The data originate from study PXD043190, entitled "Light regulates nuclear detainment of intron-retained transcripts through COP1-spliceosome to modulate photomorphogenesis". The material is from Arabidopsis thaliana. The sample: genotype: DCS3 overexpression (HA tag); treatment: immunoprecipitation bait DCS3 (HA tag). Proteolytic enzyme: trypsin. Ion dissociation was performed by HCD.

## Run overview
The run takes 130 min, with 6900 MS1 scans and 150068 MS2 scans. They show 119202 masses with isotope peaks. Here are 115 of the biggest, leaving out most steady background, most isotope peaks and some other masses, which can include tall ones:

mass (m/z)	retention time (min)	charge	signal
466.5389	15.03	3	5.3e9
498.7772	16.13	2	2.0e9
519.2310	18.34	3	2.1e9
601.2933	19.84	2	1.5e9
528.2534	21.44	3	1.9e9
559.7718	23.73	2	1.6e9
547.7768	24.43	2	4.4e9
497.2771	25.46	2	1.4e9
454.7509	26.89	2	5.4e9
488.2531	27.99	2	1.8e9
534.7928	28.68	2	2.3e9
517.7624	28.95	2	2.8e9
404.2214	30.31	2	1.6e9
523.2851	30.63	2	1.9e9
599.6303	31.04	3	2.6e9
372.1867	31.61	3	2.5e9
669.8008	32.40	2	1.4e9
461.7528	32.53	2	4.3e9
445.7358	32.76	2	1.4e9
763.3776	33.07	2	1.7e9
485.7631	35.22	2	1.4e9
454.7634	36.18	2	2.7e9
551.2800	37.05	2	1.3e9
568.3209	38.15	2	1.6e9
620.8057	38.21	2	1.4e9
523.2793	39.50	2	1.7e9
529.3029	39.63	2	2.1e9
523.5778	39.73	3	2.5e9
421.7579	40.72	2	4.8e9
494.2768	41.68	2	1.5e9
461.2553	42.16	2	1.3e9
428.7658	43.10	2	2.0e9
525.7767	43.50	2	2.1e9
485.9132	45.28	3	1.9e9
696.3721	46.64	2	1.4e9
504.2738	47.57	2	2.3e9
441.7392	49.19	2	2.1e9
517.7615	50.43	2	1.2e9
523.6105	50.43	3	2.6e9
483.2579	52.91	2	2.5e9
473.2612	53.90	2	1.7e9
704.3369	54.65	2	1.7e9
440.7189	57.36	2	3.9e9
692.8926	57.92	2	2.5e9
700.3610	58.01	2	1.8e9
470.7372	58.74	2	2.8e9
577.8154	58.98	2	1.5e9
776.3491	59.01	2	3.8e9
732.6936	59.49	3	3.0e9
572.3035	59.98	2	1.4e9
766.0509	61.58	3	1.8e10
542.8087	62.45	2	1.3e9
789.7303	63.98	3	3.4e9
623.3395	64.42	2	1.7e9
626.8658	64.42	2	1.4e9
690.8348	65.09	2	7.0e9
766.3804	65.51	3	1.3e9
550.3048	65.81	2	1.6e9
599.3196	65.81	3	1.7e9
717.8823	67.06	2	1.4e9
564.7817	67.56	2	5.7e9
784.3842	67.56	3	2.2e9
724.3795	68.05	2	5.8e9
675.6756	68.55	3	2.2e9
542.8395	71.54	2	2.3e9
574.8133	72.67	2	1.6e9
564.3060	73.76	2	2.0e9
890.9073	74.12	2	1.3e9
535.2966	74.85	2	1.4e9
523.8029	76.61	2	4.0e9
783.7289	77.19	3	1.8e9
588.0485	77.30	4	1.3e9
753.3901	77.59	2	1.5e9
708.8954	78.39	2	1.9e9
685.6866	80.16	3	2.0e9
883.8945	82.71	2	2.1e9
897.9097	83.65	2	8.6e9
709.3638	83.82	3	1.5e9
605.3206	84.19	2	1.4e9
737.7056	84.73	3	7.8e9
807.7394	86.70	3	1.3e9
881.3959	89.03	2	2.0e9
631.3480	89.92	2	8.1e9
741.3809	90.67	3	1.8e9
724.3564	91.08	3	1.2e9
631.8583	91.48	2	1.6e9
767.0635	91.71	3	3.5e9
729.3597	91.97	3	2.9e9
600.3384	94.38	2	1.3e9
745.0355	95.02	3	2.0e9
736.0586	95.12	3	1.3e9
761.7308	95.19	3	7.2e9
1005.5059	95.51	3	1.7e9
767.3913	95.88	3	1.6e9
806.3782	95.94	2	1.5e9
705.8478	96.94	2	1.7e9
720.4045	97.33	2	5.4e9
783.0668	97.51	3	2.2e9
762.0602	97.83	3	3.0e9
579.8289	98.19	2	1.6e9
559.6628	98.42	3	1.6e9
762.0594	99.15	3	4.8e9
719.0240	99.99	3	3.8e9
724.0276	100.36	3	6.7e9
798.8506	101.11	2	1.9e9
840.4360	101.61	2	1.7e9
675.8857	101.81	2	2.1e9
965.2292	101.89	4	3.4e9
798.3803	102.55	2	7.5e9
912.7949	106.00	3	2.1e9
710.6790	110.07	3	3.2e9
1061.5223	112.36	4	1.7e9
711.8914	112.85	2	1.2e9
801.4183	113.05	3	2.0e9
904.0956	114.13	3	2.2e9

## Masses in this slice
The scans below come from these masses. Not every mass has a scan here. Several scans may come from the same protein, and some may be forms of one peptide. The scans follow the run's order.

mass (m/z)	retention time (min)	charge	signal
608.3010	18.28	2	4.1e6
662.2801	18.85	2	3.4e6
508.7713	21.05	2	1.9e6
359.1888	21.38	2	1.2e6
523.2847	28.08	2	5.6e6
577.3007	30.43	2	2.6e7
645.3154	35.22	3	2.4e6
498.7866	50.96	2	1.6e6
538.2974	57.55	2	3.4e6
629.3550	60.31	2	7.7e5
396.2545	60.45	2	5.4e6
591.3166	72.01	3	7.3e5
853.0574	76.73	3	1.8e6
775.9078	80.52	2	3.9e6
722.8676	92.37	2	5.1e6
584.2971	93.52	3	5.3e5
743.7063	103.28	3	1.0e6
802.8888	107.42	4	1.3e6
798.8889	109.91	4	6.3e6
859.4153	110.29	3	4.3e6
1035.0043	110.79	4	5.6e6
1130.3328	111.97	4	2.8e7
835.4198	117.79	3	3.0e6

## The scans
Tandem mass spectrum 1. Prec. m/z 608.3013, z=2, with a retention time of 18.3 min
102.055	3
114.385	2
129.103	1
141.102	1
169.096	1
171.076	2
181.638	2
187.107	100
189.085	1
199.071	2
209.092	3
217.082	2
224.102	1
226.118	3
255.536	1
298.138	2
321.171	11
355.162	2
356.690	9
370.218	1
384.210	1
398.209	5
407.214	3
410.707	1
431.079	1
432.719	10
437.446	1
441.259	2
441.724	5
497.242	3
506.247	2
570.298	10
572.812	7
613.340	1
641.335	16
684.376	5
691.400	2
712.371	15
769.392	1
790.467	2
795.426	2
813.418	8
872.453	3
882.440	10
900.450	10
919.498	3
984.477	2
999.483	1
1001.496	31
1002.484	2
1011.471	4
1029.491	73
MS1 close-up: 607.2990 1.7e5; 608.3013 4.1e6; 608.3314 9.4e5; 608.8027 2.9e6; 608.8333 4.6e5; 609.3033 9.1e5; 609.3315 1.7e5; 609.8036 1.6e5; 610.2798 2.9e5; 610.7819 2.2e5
Best match: RAAAAEAATSEPA
Confidence: near certain, 99%
Protein: Large ribosomal subunit protein uL15c (RPL15, P25873)
Interpreted peaks:
ion	m/z
y2	187.107
b4	370.218
b5	441.259
b6	570.298
b7	641.335
b7++	321.171
b8	712.371
b8++	356.690
b9	813.418
b9++	407.214
b10	900.450
b11	1029.491
y2-H2O	169.096
y3-H2O	298.138
b9-H2O++	398.209
b10-H2O	882.440
b10-H2O++	441.724
b11-H2O++	506.247
a7	613.340
a8	684.376
a10	872.453
a11	1001.496
int. TS-H2O	171.076
int. TS	189.085
int. SE-H2O	199.071
int. SE	217.082
immonium E	102.055

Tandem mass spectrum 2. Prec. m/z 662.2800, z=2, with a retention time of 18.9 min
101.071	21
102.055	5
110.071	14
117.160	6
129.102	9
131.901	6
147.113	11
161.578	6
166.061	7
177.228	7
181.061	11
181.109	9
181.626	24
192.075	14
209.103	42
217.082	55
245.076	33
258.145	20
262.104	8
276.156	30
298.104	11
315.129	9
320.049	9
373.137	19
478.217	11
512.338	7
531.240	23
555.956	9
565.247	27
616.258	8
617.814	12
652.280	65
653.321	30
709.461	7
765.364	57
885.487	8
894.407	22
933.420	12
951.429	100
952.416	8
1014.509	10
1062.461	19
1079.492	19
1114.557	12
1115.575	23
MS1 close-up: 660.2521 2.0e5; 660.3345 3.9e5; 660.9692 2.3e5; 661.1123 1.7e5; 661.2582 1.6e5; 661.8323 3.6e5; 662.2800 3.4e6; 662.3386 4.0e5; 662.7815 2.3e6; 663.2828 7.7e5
Best match: DEQGELSSSDEK
Confidence: near certain, 99%
Protein: Regulator of nonsense transcripts 1 homolog (UPF1, Q9FJR0)
Interpreted peaks:
ion	m/z
y1	147.113
y2	276.156
y4	478.217
y5	565.247
y6	652.280
y7	765.364
y8	894.407
y9	951.429
y10	1079.492
b2	245.076
b3	373.137
y1-H2O	129.102
y2-H2O	258.145
y9-H2O	933.420
y10-NH3	1062.461
y10-H2O++	531.240
a2	217.082
int. SSS	262.104
int. EQG	315.129
immonium Q	101.071
immonium E	102.055

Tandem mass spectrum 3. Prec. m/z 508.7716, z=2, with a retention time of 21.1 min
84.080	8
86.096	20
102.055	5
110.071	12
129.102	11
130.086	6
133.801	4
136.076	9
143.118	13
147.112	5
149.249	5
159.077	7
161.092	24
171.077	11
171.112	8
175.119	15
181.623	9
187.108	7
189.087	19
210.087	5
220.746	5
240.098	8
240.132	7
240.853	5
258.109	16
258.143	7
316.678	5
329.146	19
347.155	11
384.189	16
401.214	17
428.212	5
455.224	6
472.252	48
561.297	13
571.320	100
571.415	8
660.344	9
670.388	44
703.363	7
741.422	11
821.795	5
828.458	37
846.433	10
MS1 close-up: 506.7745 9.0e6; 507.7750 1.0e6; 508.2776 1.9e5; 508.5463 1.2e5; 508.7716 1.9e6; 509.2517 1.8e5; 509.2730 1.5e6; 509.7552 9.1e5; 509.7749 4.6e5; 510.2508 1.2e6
Best match: TSSAVVAPER
Confidence: near certain, 99%
Protein: Large ribosomal subunit protein uL15c (RPL15, P25873)
Interpreted peaks:
ion	m/z
y1	175.119
y3	401.214
y4	472.252
y5	571.320
y6	670.388
y7	741.422
y8	828.458
b2	189.087
b4	347.155
y3-NH3	384.189
y4-NH3	455.224
b2-H2O	171.077
b3-H2O	258.109
b4-H2O	329.146
b5-H2O	428.212
a2	161.092
int. AV-CO	143.118
int. SA	159.077
int. AV	171.112
int. SAV-H2O	240.132
int. SAV	258.143
immonium E	102.055

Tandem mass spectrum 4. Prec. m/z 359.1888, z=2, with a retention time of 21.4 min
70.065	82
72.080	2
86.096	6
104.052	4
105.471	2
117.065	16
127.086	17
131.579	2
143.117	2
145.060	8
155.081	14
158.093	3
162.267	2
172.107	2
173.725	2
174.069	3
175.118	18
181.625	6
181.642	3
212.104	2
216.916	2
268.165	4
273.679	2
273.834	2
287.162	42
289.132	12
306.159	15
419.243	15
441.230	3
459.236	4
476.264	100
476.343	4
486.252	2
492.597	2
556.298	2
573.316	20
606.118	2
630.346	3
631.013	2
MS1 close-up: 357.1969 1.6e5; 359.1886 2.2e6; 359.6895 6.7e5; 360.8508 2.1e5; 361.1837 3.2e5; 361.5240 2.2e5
Best match: SGPGIMR
Confidence: near certain, 99%
Protein: Large ribosomal subunit protein uL15c (RPL15, P25873)
Interpreted peaks:
ion	m/z
y1	175.118
y2	306.159
y3	419.243
y4	476.264
y5	573.316
y5++	287.162
b2	145.060
y1-NH3	158.093
y2-NH3	289.132
y4-NH3	459.236
a2	117.065
int. GP-CO	127.086
int. GP	155.081
int. GPG	212.104
int. PGI	268.165
immonium P	70.065
immonium L/I	86.096
immonium M	104.052

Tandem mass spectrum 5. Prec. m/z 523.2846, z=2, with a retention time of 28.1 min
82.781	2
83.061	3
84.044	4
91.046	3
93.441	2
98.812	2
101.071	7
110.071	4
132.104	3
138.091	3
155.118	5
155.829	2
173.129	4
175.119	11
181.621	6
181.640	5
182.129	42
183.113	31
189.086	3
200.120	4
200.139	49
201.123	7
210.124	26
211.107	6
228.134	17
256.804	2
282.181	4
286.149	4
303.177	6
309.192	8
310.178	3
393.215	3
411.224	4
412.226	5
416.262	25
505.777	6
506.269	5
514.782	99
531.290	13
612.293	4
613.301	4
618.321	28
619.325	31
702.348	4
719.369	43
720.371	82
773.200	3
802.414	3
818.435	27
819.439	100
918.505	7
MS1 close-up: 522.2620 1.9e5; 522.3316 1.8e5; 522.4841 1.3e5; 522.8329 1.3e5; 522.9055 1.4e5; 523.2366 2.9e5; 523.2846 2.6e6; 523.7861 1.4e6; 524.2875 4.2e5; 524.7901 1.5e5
Best match: QVVTSDLQR
Confidence: near certain, 99%
Protein: Protoporphyrinogen oxidase 2, chloroplastic/mitochondrial (PPOX2, Q8S9J1)
Interpreted peaks:
ion	m/z
y1	175.119
y2	303.177
y3	416.262
y4	531.290
y5	618.321
y6	719.369
y7	818.435
b2	228.134
y2-NH3	286.149
y6-NH3	702.348
b2-H2O	210.124
b2-NH3	211.107
b3-H2O	309.192
b3-NH3	310.178
b4-NH3	411.224
b6-H2O	612.293
a1	101.071
a2	200.139
int. VT-CO	173.129
int. VT-H2O	183.113
int. TS	189.086
int. VT	201.123
immonium Q-NH3	84.044

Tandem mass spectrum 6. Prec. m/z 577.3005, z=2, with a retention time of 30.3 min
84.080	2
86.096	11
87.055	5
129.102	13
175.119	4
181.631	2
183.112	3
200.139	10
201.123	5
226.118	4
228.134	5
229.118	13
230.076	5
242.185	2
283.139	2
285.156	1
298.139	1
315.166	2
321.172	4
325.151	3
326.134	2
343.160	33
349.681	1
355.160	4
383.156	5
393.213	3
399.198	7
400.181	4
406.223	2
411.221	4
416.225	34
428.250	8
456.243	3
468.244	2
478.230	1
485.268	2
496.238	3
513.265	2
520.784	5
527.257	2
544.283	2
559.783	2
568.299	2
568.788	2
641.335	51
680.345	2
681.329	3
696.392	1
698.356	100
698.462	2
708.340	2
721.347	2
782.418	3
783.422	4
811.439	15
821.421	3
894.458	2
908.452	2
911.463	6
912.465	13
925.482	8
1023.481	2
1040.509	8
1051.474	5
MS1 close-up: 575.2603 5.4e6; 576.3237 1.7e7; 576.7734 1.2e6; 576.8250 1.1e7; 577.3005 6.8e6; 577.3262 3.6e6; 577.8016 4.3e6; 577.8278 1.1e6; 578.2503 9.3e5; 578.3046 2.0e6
Best match: LDNLGPQPGSR
Confidence: near certain, 99%
Protein: Large ribosomal subunit protein uL15c (RPL15, P25873)
Interpreted peaks:
ion	m/z
y1	175.119
y4	416.225
y5	544.283
y6	641.335
y6++	321.172
y7	698.356
y7++	349.681
y8	811.439
y8++	406.223
y9	925.482
y10	1040.509
b2	229.118
b3	343.160
b4	456.243
b5	513.265
y4-NH3	399.198
y5-NH3	527.257
y7-H2O	680.345
y7-NH3	681.329
y9-NH3	908.452
y10-NH3	1023.481
b3-H2O	325.151
b3-NH3	326.134
b5-NH3	496.238
b7-NH3	721.347
a2	201.123
a3	315.166
a4	428.250
a5	485.268
p-H2O++	568.299
p-NH3++	568.788
int. NL-CO	200.139
int. PQ	226.118
int. NL	228.134
int. DN	230.076
int. GPQ	283.139
int. NLG	285.156
int. DNLG	400.181
immonium L/I	86.096
immonium N	87.055

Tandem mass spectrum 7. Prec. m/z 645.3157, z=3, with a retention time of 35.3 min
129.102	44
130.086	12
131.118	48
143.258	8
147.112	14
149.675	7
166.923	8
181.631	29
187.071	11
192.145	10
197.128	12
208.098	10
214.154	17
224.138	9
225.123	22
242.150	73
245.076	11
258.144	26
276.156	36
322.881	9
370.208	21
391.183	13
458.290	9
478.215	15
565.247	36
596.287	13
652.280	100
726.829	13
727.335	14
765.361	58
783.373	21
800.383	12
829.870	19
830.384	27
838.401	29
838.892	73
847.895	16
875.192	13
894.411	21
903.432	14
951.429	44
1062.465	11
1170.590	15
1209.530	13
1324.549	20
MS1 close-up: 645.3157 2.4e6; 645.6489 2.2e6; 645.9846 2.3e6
Relative to scan 2, this peptide measures about 610.38 Da heavier. The peaks in common include that scan's y1, y2, y4, y5, y6, y7, y8 and y9.
Best match: LQQLKDEQGELSSSDEK
Confidence: near certain, 99%
Protein: Regulator of nonsense transcripts 1 homolog (UPF1, Q9FJR0)
Interpreted peaks:
ion	m/z
y1	147.112
y2	276.156
y3	391.183
y4	478.215
y5	565.247
y6	652.280
y7	765.361
y8	894.411
y9	951.429
b2	242.150
b3	370.208
y1-H2O	129.102
y1-NH3	130.086
y2-H2O	258.144
y10-NH3	1062.465
b2-H2O	224.138
b2-NH3	225.123
a2	214.154
int. GE	187.071
int. DE	245.076

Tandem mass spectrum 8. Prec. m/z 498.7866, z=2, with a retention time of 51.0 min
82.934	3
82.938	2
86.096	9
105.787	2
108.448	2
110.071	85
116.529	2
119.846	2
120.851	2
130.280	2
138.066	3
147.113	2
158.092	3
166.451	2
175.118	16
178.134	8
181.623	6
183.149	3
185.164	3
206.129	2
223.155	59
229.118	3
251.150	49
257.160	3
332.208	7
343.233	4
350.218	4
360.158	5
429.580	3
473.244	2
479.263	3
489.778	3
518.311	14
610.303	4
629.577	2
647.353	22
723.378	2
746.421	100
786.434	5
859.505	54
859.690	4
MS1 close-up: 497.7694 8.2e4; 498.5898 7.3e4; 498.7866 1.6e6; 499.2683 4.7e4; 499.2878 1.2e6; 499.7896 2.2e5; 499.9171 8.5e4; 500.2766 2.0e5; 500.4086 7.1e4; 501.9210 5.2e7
Best match: HLVEMLVR
Confidence: near certain, 99%
Protein: 3beta-hydroxysteroid-dehydrogenase/decarboxylase isoform 1 (3BETAHSD/D1, Q9FX01) (or a close relative)
Interpreted peaks:
ion	m/z
y1	175.118
y4	518.311
y5	647.353
y6	746.421
y7	859.505
b2	251.150
b3	350.218
b4	479.263
b5	610.303
b6	723.378
y1-NH3	158.092
y2-NH3	257.160
b3-H2O	332.208
a2	223.155
p-H2O++	489.778
int. VE	229.118
int. VEM	360.158
int. LVEM	473.244
immonium L/I	86.096
immonium H	110.071

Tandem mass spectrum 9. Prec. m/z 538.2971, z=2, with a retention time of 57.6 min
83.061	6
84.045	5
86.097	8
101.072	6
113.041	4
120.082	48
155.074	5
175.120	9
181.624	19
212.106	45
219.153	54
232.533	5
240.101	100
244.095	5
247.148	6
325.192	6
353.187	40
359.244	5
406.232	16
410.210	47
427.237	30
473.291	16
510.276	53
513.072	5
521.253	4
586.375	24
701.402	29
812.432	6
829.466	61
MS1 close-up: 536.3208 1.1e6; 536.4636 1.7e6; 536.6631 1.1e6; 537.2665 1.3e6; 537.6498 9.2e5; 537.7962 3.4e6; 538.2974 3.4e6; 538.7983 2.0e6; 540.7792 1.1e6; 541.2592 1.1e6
Best match: FVQDINALR
Confidence: near certain, 99%
Protein: Peroxisomal membrane protein 11A (PEX11A, Q9FZF1)
Interpreted peaks:
ion	m/z
y1	175.120
y3	359.244
y4	473.291
y5	586.375
y6	701.402
y7	829.466
b2	247.148
y7-NH3	812.432
y7-H2O++	406.232
a2	219.153
int. QD	244.095
immonium Q-NH3	84.045
immonium L/I	86.097
immonium Q	101.072
immonium F	120.082

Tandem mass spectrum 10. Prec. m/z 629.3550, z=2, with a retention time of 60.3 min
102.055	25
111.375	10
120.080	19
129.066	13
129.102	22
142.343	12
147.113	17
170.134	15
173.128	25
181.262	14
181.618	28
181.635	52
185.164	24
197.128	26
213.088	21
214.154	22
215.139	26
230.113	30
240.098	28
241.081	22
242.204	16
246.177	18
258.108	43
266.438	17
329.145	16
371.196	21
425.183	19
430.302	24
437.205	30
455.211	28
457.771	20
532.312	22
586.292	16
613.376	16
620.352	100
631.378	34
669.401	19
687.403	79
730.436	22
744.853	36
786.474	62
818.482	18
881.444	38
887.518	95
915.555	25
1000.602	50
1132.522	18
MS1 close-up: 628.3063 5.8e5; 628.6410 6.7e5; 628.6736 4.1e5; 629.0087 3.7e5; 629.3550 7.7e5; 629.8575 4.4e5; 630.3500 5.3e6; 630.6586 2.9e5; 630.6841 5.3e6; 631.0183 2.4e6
Best match: QEITVQEALVK
Confidence: near certain, 99%
Protein: Pentatricopeptide repeat-containing protein At5g02830, chloroplastic (At5g02830, Q8GYL7)
Interpreted peaks:
ion	m/z
y1	147.113
y4	430.302
y6	687.403
y7	786.474
y8	887.518
y9	1000.602
b2	258.108
b3	371.196
y1-H2O	129.102
b2-H2O	240.098
b2-NH3	241.081
b4-NH3	455.211
b8-H2O	881.444
a2	230.113
p-H2O++	620.352
int. IT-H2O	197.128
int. IT	215.139
int. QEA	329.145
immonium E	102.055

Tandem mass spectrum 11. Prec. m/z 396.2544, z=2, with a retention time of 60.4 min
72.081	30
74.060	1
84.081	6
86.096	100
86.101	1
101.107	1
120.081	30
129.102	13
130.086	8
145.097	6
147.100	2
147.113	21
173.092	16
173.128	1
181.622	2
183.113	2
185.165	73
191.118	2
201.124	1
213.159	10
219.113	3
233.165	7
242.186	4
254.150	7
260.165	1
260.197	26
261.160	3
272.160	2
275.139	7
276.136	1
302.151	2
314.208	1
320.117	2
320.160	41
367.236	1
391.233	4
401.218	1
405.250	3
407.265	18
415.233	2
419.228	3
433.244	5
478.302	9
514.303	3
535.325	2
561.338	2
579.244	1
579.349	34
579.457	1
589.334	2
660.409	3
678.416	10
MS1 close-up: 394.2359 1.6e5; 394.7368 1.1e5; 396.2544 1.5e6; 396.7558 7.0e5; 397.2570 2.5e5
Best match: LVTAFLK
Confidence: very likely, 95%
Protein: Regulator of nonsense transcripts 1 homolog (UPF1, Q9FJR0)
Interpreted peaks:
ion	m/z
y1	147.113
y2	260.197
y3	407.265
y4	478.302
y5	579.349
y6	678.416
b2	213.159
b3	314.208
y1-H2O	129.102
y1-NH3	130.086
y2-H2O	242.186
y5-H2O	561.338
y6-H2O	660.409
b4-H2O	367.236
b5-H2O	514.303
a2	185.165
int. TA-CO	145.097
int. TA	173.092
int. VT-CO	173.128
int. VT-H2O	183.113
int. AF-CO	191.118
int. VT	201.124
int. AF	219.113
int. FL-CO	233.165
int. VTA-H2O	254.150
int. FL	261.160
int. VTA	272.160
int. TAF-H2O	302.151
int. TAF	320.160
int. VTAF	419.228
int. TAFL	433.244
immonium V	72.081
immonium T	74.060
immonium K-NH3	84.081
immonium L/I	86.096
immonium K	101.107
immonium F	120.081

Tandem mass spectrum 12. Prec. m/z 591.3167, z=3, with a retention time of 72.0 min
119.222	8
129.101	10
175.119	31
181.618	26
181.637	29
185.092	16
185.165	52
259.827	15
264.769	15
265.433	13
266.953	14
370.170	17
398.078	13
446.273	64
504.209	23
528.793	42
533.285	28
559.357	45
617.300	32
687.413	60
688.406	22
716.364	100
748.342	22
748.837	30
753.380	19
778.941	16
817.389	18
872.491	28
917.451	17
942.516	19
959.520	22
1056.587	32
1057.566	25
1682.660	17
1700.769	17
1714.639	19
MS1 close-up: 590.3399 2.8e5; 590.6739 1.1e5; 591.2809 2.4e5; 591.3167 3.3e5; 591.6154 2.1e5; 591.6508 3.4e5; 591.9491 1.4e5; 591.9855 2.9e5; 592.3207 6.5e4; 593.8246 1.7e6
Best match: KEMDLVPSGQQLSLAR
Confidence: near certain, 99%
Protein: Ferritin-3, chloroplastic (FER3, Q9LYN2)
Interpreted peaks:
ion	m/z
y1	175.119
y4	446.273
y5	559.357
y6	687.413
y8	872.491
y9	959.520
y10	1056.587
y10++	528.793
b4	504.209
b5	617.300
b6	716.364
y9-NH3	942.516
int. PS	185.092
int. PSGQ	370.170

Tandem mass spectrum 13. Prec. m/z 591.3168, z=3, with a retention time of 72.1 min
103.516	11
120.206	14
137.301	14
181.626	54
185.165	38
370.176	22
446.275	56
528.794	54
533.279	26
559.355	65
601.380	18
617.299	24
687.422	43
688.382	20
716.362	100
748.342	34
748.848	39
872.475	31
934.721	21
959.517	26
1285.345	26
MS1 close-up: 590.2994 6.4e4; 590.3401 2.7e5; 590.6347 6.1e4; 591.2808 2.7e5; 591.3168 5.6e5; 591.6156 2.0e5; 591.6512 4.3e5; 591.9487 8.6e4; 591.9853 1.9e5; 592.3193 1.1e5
Same precursor as scan 12 and at about the same time. The peaks in common include scan 12's b5, b6, y4, y5, y6, y9 and y10++.
Best match: KEMDLVPSGQQLSLAR
Confidence: very likely, 90%
Protein: Ferritin-3, chloroplastic (FER3, Q9LYN2)
Interpreted peaks:
ion	m/z
y4	446.275
y5	559.355
y6	687.422
y9	959.517
y10++	528.794
b5	617.299
b6	716.362

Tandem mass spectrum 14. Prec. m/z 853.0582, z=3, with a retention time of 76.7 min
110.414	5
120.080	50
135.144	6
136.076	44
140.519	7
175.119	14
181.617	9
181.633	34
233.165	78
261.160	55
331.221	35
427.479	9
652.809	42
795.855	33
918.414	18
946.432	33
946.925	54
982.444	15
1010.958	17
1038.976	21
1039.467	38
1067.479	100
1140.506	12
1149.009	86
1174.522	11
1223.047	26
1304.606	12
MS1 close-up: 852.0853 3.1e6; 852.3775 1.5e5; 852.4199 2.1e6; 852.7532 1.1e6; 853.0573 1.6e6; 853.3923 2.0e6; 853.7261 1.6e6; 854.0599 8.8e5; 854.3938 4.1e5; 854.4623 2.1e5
Best match: LFYGGGAGMIGNDNFGSGNPNADRR
Confidence: very likely, 90%
Protein: Regulator of nonsense transcripts 1 homolog (UPF1, Q9FJR0)
Interpreted peaks:
ion	m/z
y1	175.119
y2	331.221
y12	1304.606
y12++	652.809
y15++	795.855
y18++	946.432
y21++	1038.976
y22++	1067.479
y23++	1149.009
b2	261.160
y23-NH3++	1140.506
a2	233.165
immonium F	120.080
immonium Y	136.076

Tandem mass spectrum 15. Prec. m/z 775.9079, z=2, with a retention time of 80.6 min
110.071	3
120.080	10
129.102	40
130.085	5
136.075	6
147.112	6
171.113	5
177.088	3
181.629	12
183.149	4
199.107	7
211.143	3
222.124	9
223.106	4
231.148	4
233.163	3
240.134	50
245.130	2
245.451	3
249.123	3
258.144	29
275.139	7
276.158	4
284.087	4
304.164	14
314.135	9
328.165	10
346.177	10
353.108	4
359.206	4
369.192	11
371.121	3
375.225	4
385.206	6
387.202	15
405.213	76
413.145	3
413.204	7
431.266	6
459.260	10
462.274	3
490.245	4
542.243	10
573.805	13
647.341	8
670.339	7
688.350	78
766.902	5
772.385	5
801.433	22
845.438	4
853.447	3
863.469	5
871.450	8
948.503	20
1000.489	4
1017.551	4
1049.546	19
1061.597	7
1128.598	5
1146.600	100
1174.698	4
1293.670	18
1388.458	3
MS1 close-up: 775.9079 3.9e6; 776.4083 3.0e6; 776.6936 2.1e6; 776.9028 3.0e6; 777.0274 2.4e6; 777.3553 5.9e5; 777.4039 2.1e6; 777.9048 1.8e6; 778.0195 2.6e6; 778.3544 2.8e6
Best match: EKFPTFLPTDVEK
Confidence: near certain, 99%
Protein: AB hydrolase-1 domain-containing protein (AN1_LOCUS1498, A0A654E9N9)
Interpreted peaks:
ion	m/z
y1	147.112
y2	276.158
y3	375.225
y4	490.245
y6	688.350
y7	801.433
y8	948.503
y9	1049.546
y10	1146.600
y10++	573.805
y11	1293.670
y11++	647.341
b2	258.144
b3	405.213
b7	863.469
y1-H2O	129.102
y1-NH3	130.085
y6-H2O	670.339
y10-H2O	1128.598
b2-H2O	240.134
b3-H2O	387.202
p-H2O++	766.902
int. PT-CO	171.113
int. LP-CO	183.149
int. PT	199.107
int. LP	211.143
int. FP	245.130
int. TF	249.123
int. PTD	314.135
int. FPT-H2O	328.165
int. FPT	346.177
int. PTDV	413.204
int. PTFL	459.260
int. PTDVE	542.243
immonium F	120.080

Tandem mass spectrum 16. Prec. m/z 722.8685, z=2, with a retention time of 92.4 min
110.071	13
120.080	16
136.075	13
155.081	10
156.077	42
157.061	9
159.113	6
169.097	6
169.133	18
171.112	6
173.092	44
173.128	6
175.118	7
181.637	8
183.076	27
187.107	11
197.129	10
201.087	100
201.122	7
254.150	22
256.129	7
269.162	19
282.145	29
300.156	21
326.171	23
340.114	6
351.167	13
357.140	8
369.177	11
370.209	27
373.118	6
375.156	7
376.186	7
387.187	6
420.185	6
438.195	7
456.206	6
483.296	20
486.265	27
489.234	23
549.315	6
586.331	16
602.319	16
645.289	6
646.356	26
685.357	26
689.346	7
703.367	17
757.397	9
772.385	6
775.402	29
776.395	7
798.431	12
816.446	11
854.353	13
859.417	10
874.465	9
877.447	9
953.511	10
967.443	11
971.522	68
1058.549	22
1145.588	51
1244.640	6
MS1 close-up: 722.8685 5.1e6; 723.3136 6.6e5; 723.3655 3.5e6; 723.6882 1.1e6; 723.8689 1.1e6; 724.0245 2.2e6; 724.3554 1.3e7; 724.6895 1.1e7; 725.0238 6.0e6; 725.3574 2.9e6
Best match: EAVSSPVEYLTLH
Confidence: near certain, 99%
Protein: Regulator of nonsense transcripts 1 homolog (UPF1, Q9FJR0)
Interpreted peaks:
ion	m/z
y1	156.077
y2	269.162
y3	370.209
y4	483.296
y5	646.356
y6	775.402
y7	874.465
y8	971.522
y8++	486.265
y9	1058.549
y10	1145.588
y11	1244.640
b2	201.087
b3	300.156
b4	387.187
y6-H2O	757.397
y8-H2O	953.511
b2-H2O	183.076
b3-H2O	282.145
b4-H2O	369.177
b5-H2O	456.206
a2	173.092
int. VS-CO	159.113
int. VS-H2O	169.097
int. PV-CO	169.133
int. AV	171.112
int. VS	187.107
int. PV	197.129
int. PVE	326.171
int. PVEY	489.234
int. PVEYL	602.319
int. PVEYLT	703.367
immonium H	110.071
immonium Y	136.075

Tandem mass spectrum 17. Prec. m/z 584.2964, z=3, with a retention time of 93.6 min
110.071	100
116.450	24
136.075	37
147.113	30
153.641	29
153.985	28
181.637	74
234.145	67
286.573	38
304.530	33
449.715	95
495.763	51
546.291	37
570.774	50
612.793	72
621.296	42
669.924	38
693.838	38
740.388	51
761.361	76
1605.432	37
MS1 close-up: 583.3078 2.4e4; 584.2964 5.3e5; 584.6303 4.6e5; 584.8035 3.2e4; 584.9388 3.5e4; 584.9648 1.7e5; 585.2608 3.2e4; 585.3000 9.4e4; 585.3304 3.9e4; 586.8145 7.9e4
Best match: DRDFLNHLETYLSK
Confidence: near certain, 99%
Protein: Peroxisomal membrane protein 11A (PEX11A, Q9FZF1)
Interpreted peaks:
ion	m/z
y1	147.113
y2	234.145
y6	740.388
y8++	495.763
b6	761.361
b7++	449.715
b9++	570.774
b10++	621.296
b10-NH3++	612.793
b11-H2O++	693.838
immonium H	110.071
immonium Y	136.075

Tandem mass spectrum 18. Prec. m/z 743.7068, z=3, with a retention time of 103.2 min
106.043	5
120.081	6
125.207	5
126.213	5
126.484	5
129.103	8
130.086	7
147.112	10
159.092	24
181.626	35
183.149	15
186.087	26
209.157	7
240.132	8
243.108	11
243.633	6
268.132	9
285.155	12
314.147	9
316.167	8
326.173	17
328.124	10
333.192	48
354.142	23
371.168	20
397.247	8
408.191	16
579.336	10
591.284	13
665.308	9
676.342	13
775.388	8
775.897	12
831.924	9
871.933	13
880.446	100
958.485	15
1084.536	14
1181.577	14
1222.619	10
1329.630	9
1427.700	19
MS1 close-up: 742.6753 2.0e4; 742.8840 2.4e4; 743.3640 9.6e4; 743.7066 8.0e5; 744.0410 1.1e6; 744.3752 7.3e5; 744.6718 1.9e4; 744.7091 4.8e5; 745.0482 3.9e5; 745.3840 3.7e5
Best match: ANQGVPIDVNHGFSVDFVWK
Confidence: near certain, 99%
Protein: Regulator of nonsense transcripts 1 homolog (UPF1, Q9FJR0)
Interpreted peaks:
ion	m/z
y1	147.112
y2	333.192
y4	579.336
y7	880.446
y9	1084.536
y13++	775.388
y14++	831.924
y17++	958.485
b2	186.087
b3	314.147
b4	371.168
y1-H2O	129.103
y1-NH3	130.086
y2-NH3	316.167
y5-H2O	676.342
y15-NH3++	871.933
b4-NH3	354.142
int. NQ	243.108
int. QGV	285.155
int. PID	326.173
immonium F	120.081
immonium W	159.092

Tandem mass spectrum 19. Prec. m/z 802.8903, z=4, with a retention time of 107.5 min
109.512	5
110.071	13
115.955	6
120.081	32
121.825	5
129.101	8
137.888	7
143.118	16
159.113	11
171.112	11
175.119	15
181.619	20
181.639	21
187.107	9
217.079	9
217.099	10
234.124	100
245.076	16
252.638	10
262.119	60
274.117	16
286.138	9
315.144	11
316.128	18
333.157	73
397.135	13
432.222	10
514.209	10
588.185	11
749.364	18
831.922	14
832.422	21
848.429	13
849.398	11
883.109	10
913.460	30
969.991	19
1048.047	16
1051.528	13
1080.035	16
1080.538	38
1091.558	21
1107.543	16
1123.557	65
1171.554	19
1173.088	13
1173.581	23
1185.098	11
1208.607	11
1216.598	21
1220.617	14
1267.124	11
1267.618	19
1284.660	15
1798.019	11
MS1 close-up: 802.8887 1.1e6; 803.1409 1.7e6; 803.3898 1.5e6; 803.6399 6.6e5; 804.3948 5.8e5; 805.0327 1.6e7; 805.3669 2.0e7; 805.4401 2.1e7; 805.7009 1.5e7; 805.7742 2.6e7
Best match: NFAVDETSVSGYIYHQLLGHEVEAQM[Oxidation]VR
Confidence: near certain, 99%
Protein: Regulator of nonsense transcripts 1 homolog (UPF1, Q9FJR0)
Interpreted peaks:
ion	m/z
y1	175.119
y6	749.364
y7	848.429
y10	1171.554
y11	1284.660
y14++	831.922
y15++	913.460
y16++	969.991
y17++	1051.528
y18++	1080.035
y19++	1123.557
y20++	1173.088
y21++	1216.598
y22++	1267.124
b2	262.119
b3	333.157
b4	432.222
y11-NH3	1267.618
y19-CH4SO++	1091.558
b3-H2O	315.144
b3-NH3	316.128
b20-H2O++	1107.543
a2	234.124
int. AV-CO	143.118
int. SV-CO	159.113
int. AV	171.112
int. SV	187.107
int. DE	245.076
int. AVD	286.138
immonium H	110.071
immonium F	120.081
y14++ iso1	832.422
y18++ iso1	1080.538
y20++ iso1	1173.581

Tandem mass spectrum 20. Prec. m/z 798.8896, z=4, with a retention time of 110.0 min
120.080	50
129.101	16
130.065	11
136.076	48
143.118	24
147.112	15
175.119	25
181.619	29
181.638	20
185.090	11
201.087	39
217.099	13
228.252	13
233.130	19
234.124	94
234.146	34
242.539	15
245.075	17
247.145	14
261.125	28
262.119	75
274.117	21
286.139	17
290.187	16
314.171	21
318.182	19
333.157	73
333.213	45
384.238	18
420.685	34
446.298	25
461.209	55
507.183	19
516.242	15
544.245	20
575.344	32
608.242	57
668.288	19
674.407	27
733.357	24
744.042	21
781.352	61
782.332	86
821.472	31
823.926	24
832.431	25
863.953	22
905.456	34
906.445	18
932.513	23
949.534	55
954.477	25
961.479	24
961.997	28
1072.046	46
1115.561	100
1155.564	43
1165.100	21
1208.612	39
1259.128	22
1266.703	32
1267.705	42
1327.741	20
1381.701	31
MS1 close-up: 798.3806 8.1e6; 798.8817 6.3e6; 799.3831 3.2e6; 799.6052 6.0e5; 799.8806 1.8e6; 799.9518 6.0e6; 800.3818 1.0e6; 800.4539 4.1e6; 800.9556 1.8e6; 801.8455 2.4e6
Compared with scan 19, this peptide measures about 16.00 Da lighter. The peaks in common include that scan's b2, b3 and y1. Shifted by that mass, divided by the ion's charge: that scan's y6 to 733.357, y7 to 832.431, y10 to 1155.564, y14++ to 823.926, y15++ to 905.456.
Best match: NFAVDETSVSGYIYHQLLGHEVEAQMVR
Confidence: near certain, 99%
Protein: Regulator of nonsense transcripts 1 homolog (UPF1, Q9FJR0)
Interpreted peaks:
ion	m/z
y1	175.119
y6	733.357
y7	832.431
y8	961.479
y10	1155.564
y14++	823.926
y15++	905.456
y16++	961.997
y18++	1072.046
y19++	1115.561
y19+++	744.042
y20++	1165.100
y21++	1208.612
y22++	1259.128
b2	262.119
b3	333.157
a2	234.124
int. EA	201.087
int. AVD	286.139
int. FAV	318.182
immonium F	120.080
immonium Y	136.076

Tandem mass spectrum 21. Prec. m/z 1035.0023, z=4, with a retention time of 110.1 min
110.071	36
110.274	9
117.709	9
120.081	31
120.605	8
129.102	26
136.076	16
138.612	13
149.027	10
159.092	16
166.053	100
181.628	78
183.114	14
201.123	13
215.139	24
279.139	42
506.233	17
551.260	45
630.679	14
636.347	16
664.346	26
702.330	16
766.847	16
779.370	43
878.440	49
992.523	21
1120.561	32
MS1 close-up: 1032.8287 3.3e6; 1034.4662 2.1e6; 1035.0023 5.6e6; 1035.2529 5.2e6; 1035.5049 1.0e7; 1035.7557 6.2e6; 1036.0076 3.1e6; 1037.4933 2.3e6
Best match: unassigned

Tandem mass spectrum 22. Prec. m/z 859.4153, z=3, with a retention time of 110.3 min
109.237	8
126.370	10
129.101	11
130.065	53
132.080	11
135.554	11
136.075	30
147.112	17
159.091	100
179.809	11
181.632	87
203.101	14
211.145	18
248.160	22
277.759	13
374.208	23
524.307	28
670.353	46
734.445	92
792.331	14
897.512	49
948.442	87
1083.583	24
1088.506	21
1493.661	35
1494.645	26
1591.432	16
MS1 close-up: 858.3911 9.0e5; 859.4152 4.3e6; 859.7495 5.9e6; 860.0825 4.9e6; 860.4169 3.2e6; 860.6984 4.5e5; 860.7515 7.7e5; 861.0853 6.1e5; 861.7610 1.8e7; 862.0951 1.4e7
Best match: RVEVADYDWTEEWYPLYLTK
Confidence: very likely, 90%
Protein: Protein TIC 55, chloroplastic (TIC55, Q9SK50)
Interpreted peaks:
ion	m/z
y1	147.112
y2	248.160
y4	524.307
y6	734.445
y7	897.512
y8	1083.583
b6	670.353
b8	948.442
b12	1493.661
y1-H2O	129.101
int. PL	211.145
int. YPL	374.208
immonium Y	136.075
immonium W	159.091

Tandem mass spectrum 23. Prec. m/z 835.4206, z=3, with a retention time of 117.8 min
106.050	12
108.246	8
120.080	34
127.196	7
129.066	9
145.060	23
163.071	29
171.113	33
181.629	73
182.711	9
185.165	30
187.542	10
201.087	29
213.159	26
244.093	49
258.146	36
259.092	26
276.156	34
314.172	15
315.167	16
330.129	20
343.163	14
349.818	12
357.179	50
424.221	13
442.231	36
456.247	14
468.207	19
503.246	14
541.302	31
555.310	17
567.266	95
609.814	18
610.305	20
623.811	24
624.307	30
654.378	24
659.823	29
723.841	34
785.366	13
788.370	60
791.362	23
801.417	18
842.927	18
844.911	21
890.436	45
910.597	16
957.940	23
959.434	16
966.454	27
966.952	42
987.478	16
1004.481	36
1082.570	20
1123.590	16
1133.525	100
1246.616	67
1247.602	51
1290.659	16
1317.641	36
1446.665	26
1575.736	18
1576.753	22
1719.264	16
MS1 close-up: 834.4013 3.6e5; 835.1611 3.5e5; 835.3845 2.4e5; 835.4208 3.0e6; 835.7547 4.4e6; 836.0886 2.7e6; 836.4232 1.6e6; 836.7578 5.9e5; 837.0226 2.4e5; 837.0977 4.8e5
Best match: no confident match

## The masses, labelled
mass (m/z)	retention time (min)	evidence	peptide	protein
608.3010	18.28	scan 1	RAAAAEAATSEPA	RPL15
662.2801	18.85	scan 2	DEQGELSSSDEK	UPF1
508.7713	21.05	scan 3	TSSAVVAPER	RPL15
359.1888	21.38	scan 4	SGPGIMR	RPL15
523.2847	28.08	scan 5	QVVTSDLQR	PPOX2
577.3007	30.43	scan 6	LDNLGPQPGSR	RPL15
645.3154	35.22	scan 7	LQQLKDEQGELSSSDEK	UPF1
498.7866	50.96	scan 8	HLVEMLVR	3BETAHSD/D1 (or a close relative)
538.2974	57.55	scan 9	FVQDINALR	PEX11A
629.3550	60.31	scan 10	QEITVQEALVK	At5g02830
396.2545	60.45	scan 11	LVTAFLK	UPF1
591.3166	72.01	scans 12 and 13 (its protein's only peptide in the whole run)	KEMDLVPSGQQLSLAR	FER3 (rests on one peptide)
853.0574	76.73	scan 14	LFYGGGAGMIGNDNFGSGNPNADRR	UPF1
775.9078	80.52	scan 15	EKFPTFLPTDVEK	AB hydrolase-1 domain-containing protein (A0A654E9N9)
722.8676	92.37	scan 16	EAVSSPVEYLTLH	UPF1
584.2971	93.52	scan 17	DRDFLNHLETYLSK	PEX11A
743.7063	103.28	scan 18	ANQGVPIDVNHGFSVDFVWK	UPF1
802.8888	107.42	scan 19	NFAVDETSVSGYIYHQLLGHEVEAQM[Oxidation]VR	UPF1
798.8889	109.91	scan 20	NFAVDETSVSGYIYHQLLGHEVEAQMVR	UPF1
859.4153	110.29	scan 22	RVEVADYDWTEEWYPLYLTK	TIC55
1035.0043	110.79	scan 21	unknown	-
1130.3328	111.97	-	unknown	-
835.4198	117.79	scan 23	unknown	-

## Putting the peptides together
- Scans 1, 3, 4 and 6: 4 peptides of Large ribosomal subunit protein uL15c (RPL15, P25873). These scans cover residues 71-80, 83-93, 122-128 and 262-274 of its 277 residues.
- Scans 2, 7, 11, 14, 16, 18, 19 and 20: 7 peptides of Regulator of nonsense transcripts 1 homolog (UPF1, Q9FJR0). These scans cover residues 415-434, 447-474, 568-580, 597-613, 796-802 and 945-969 of its 1254 residues.
- Scans 9 and 17: 2 peptides of Peroxisomal membrane protein 11A (PEX11A, Q9FZF1). These scans cover residues 14-27 and 80-88 of its 248 residues.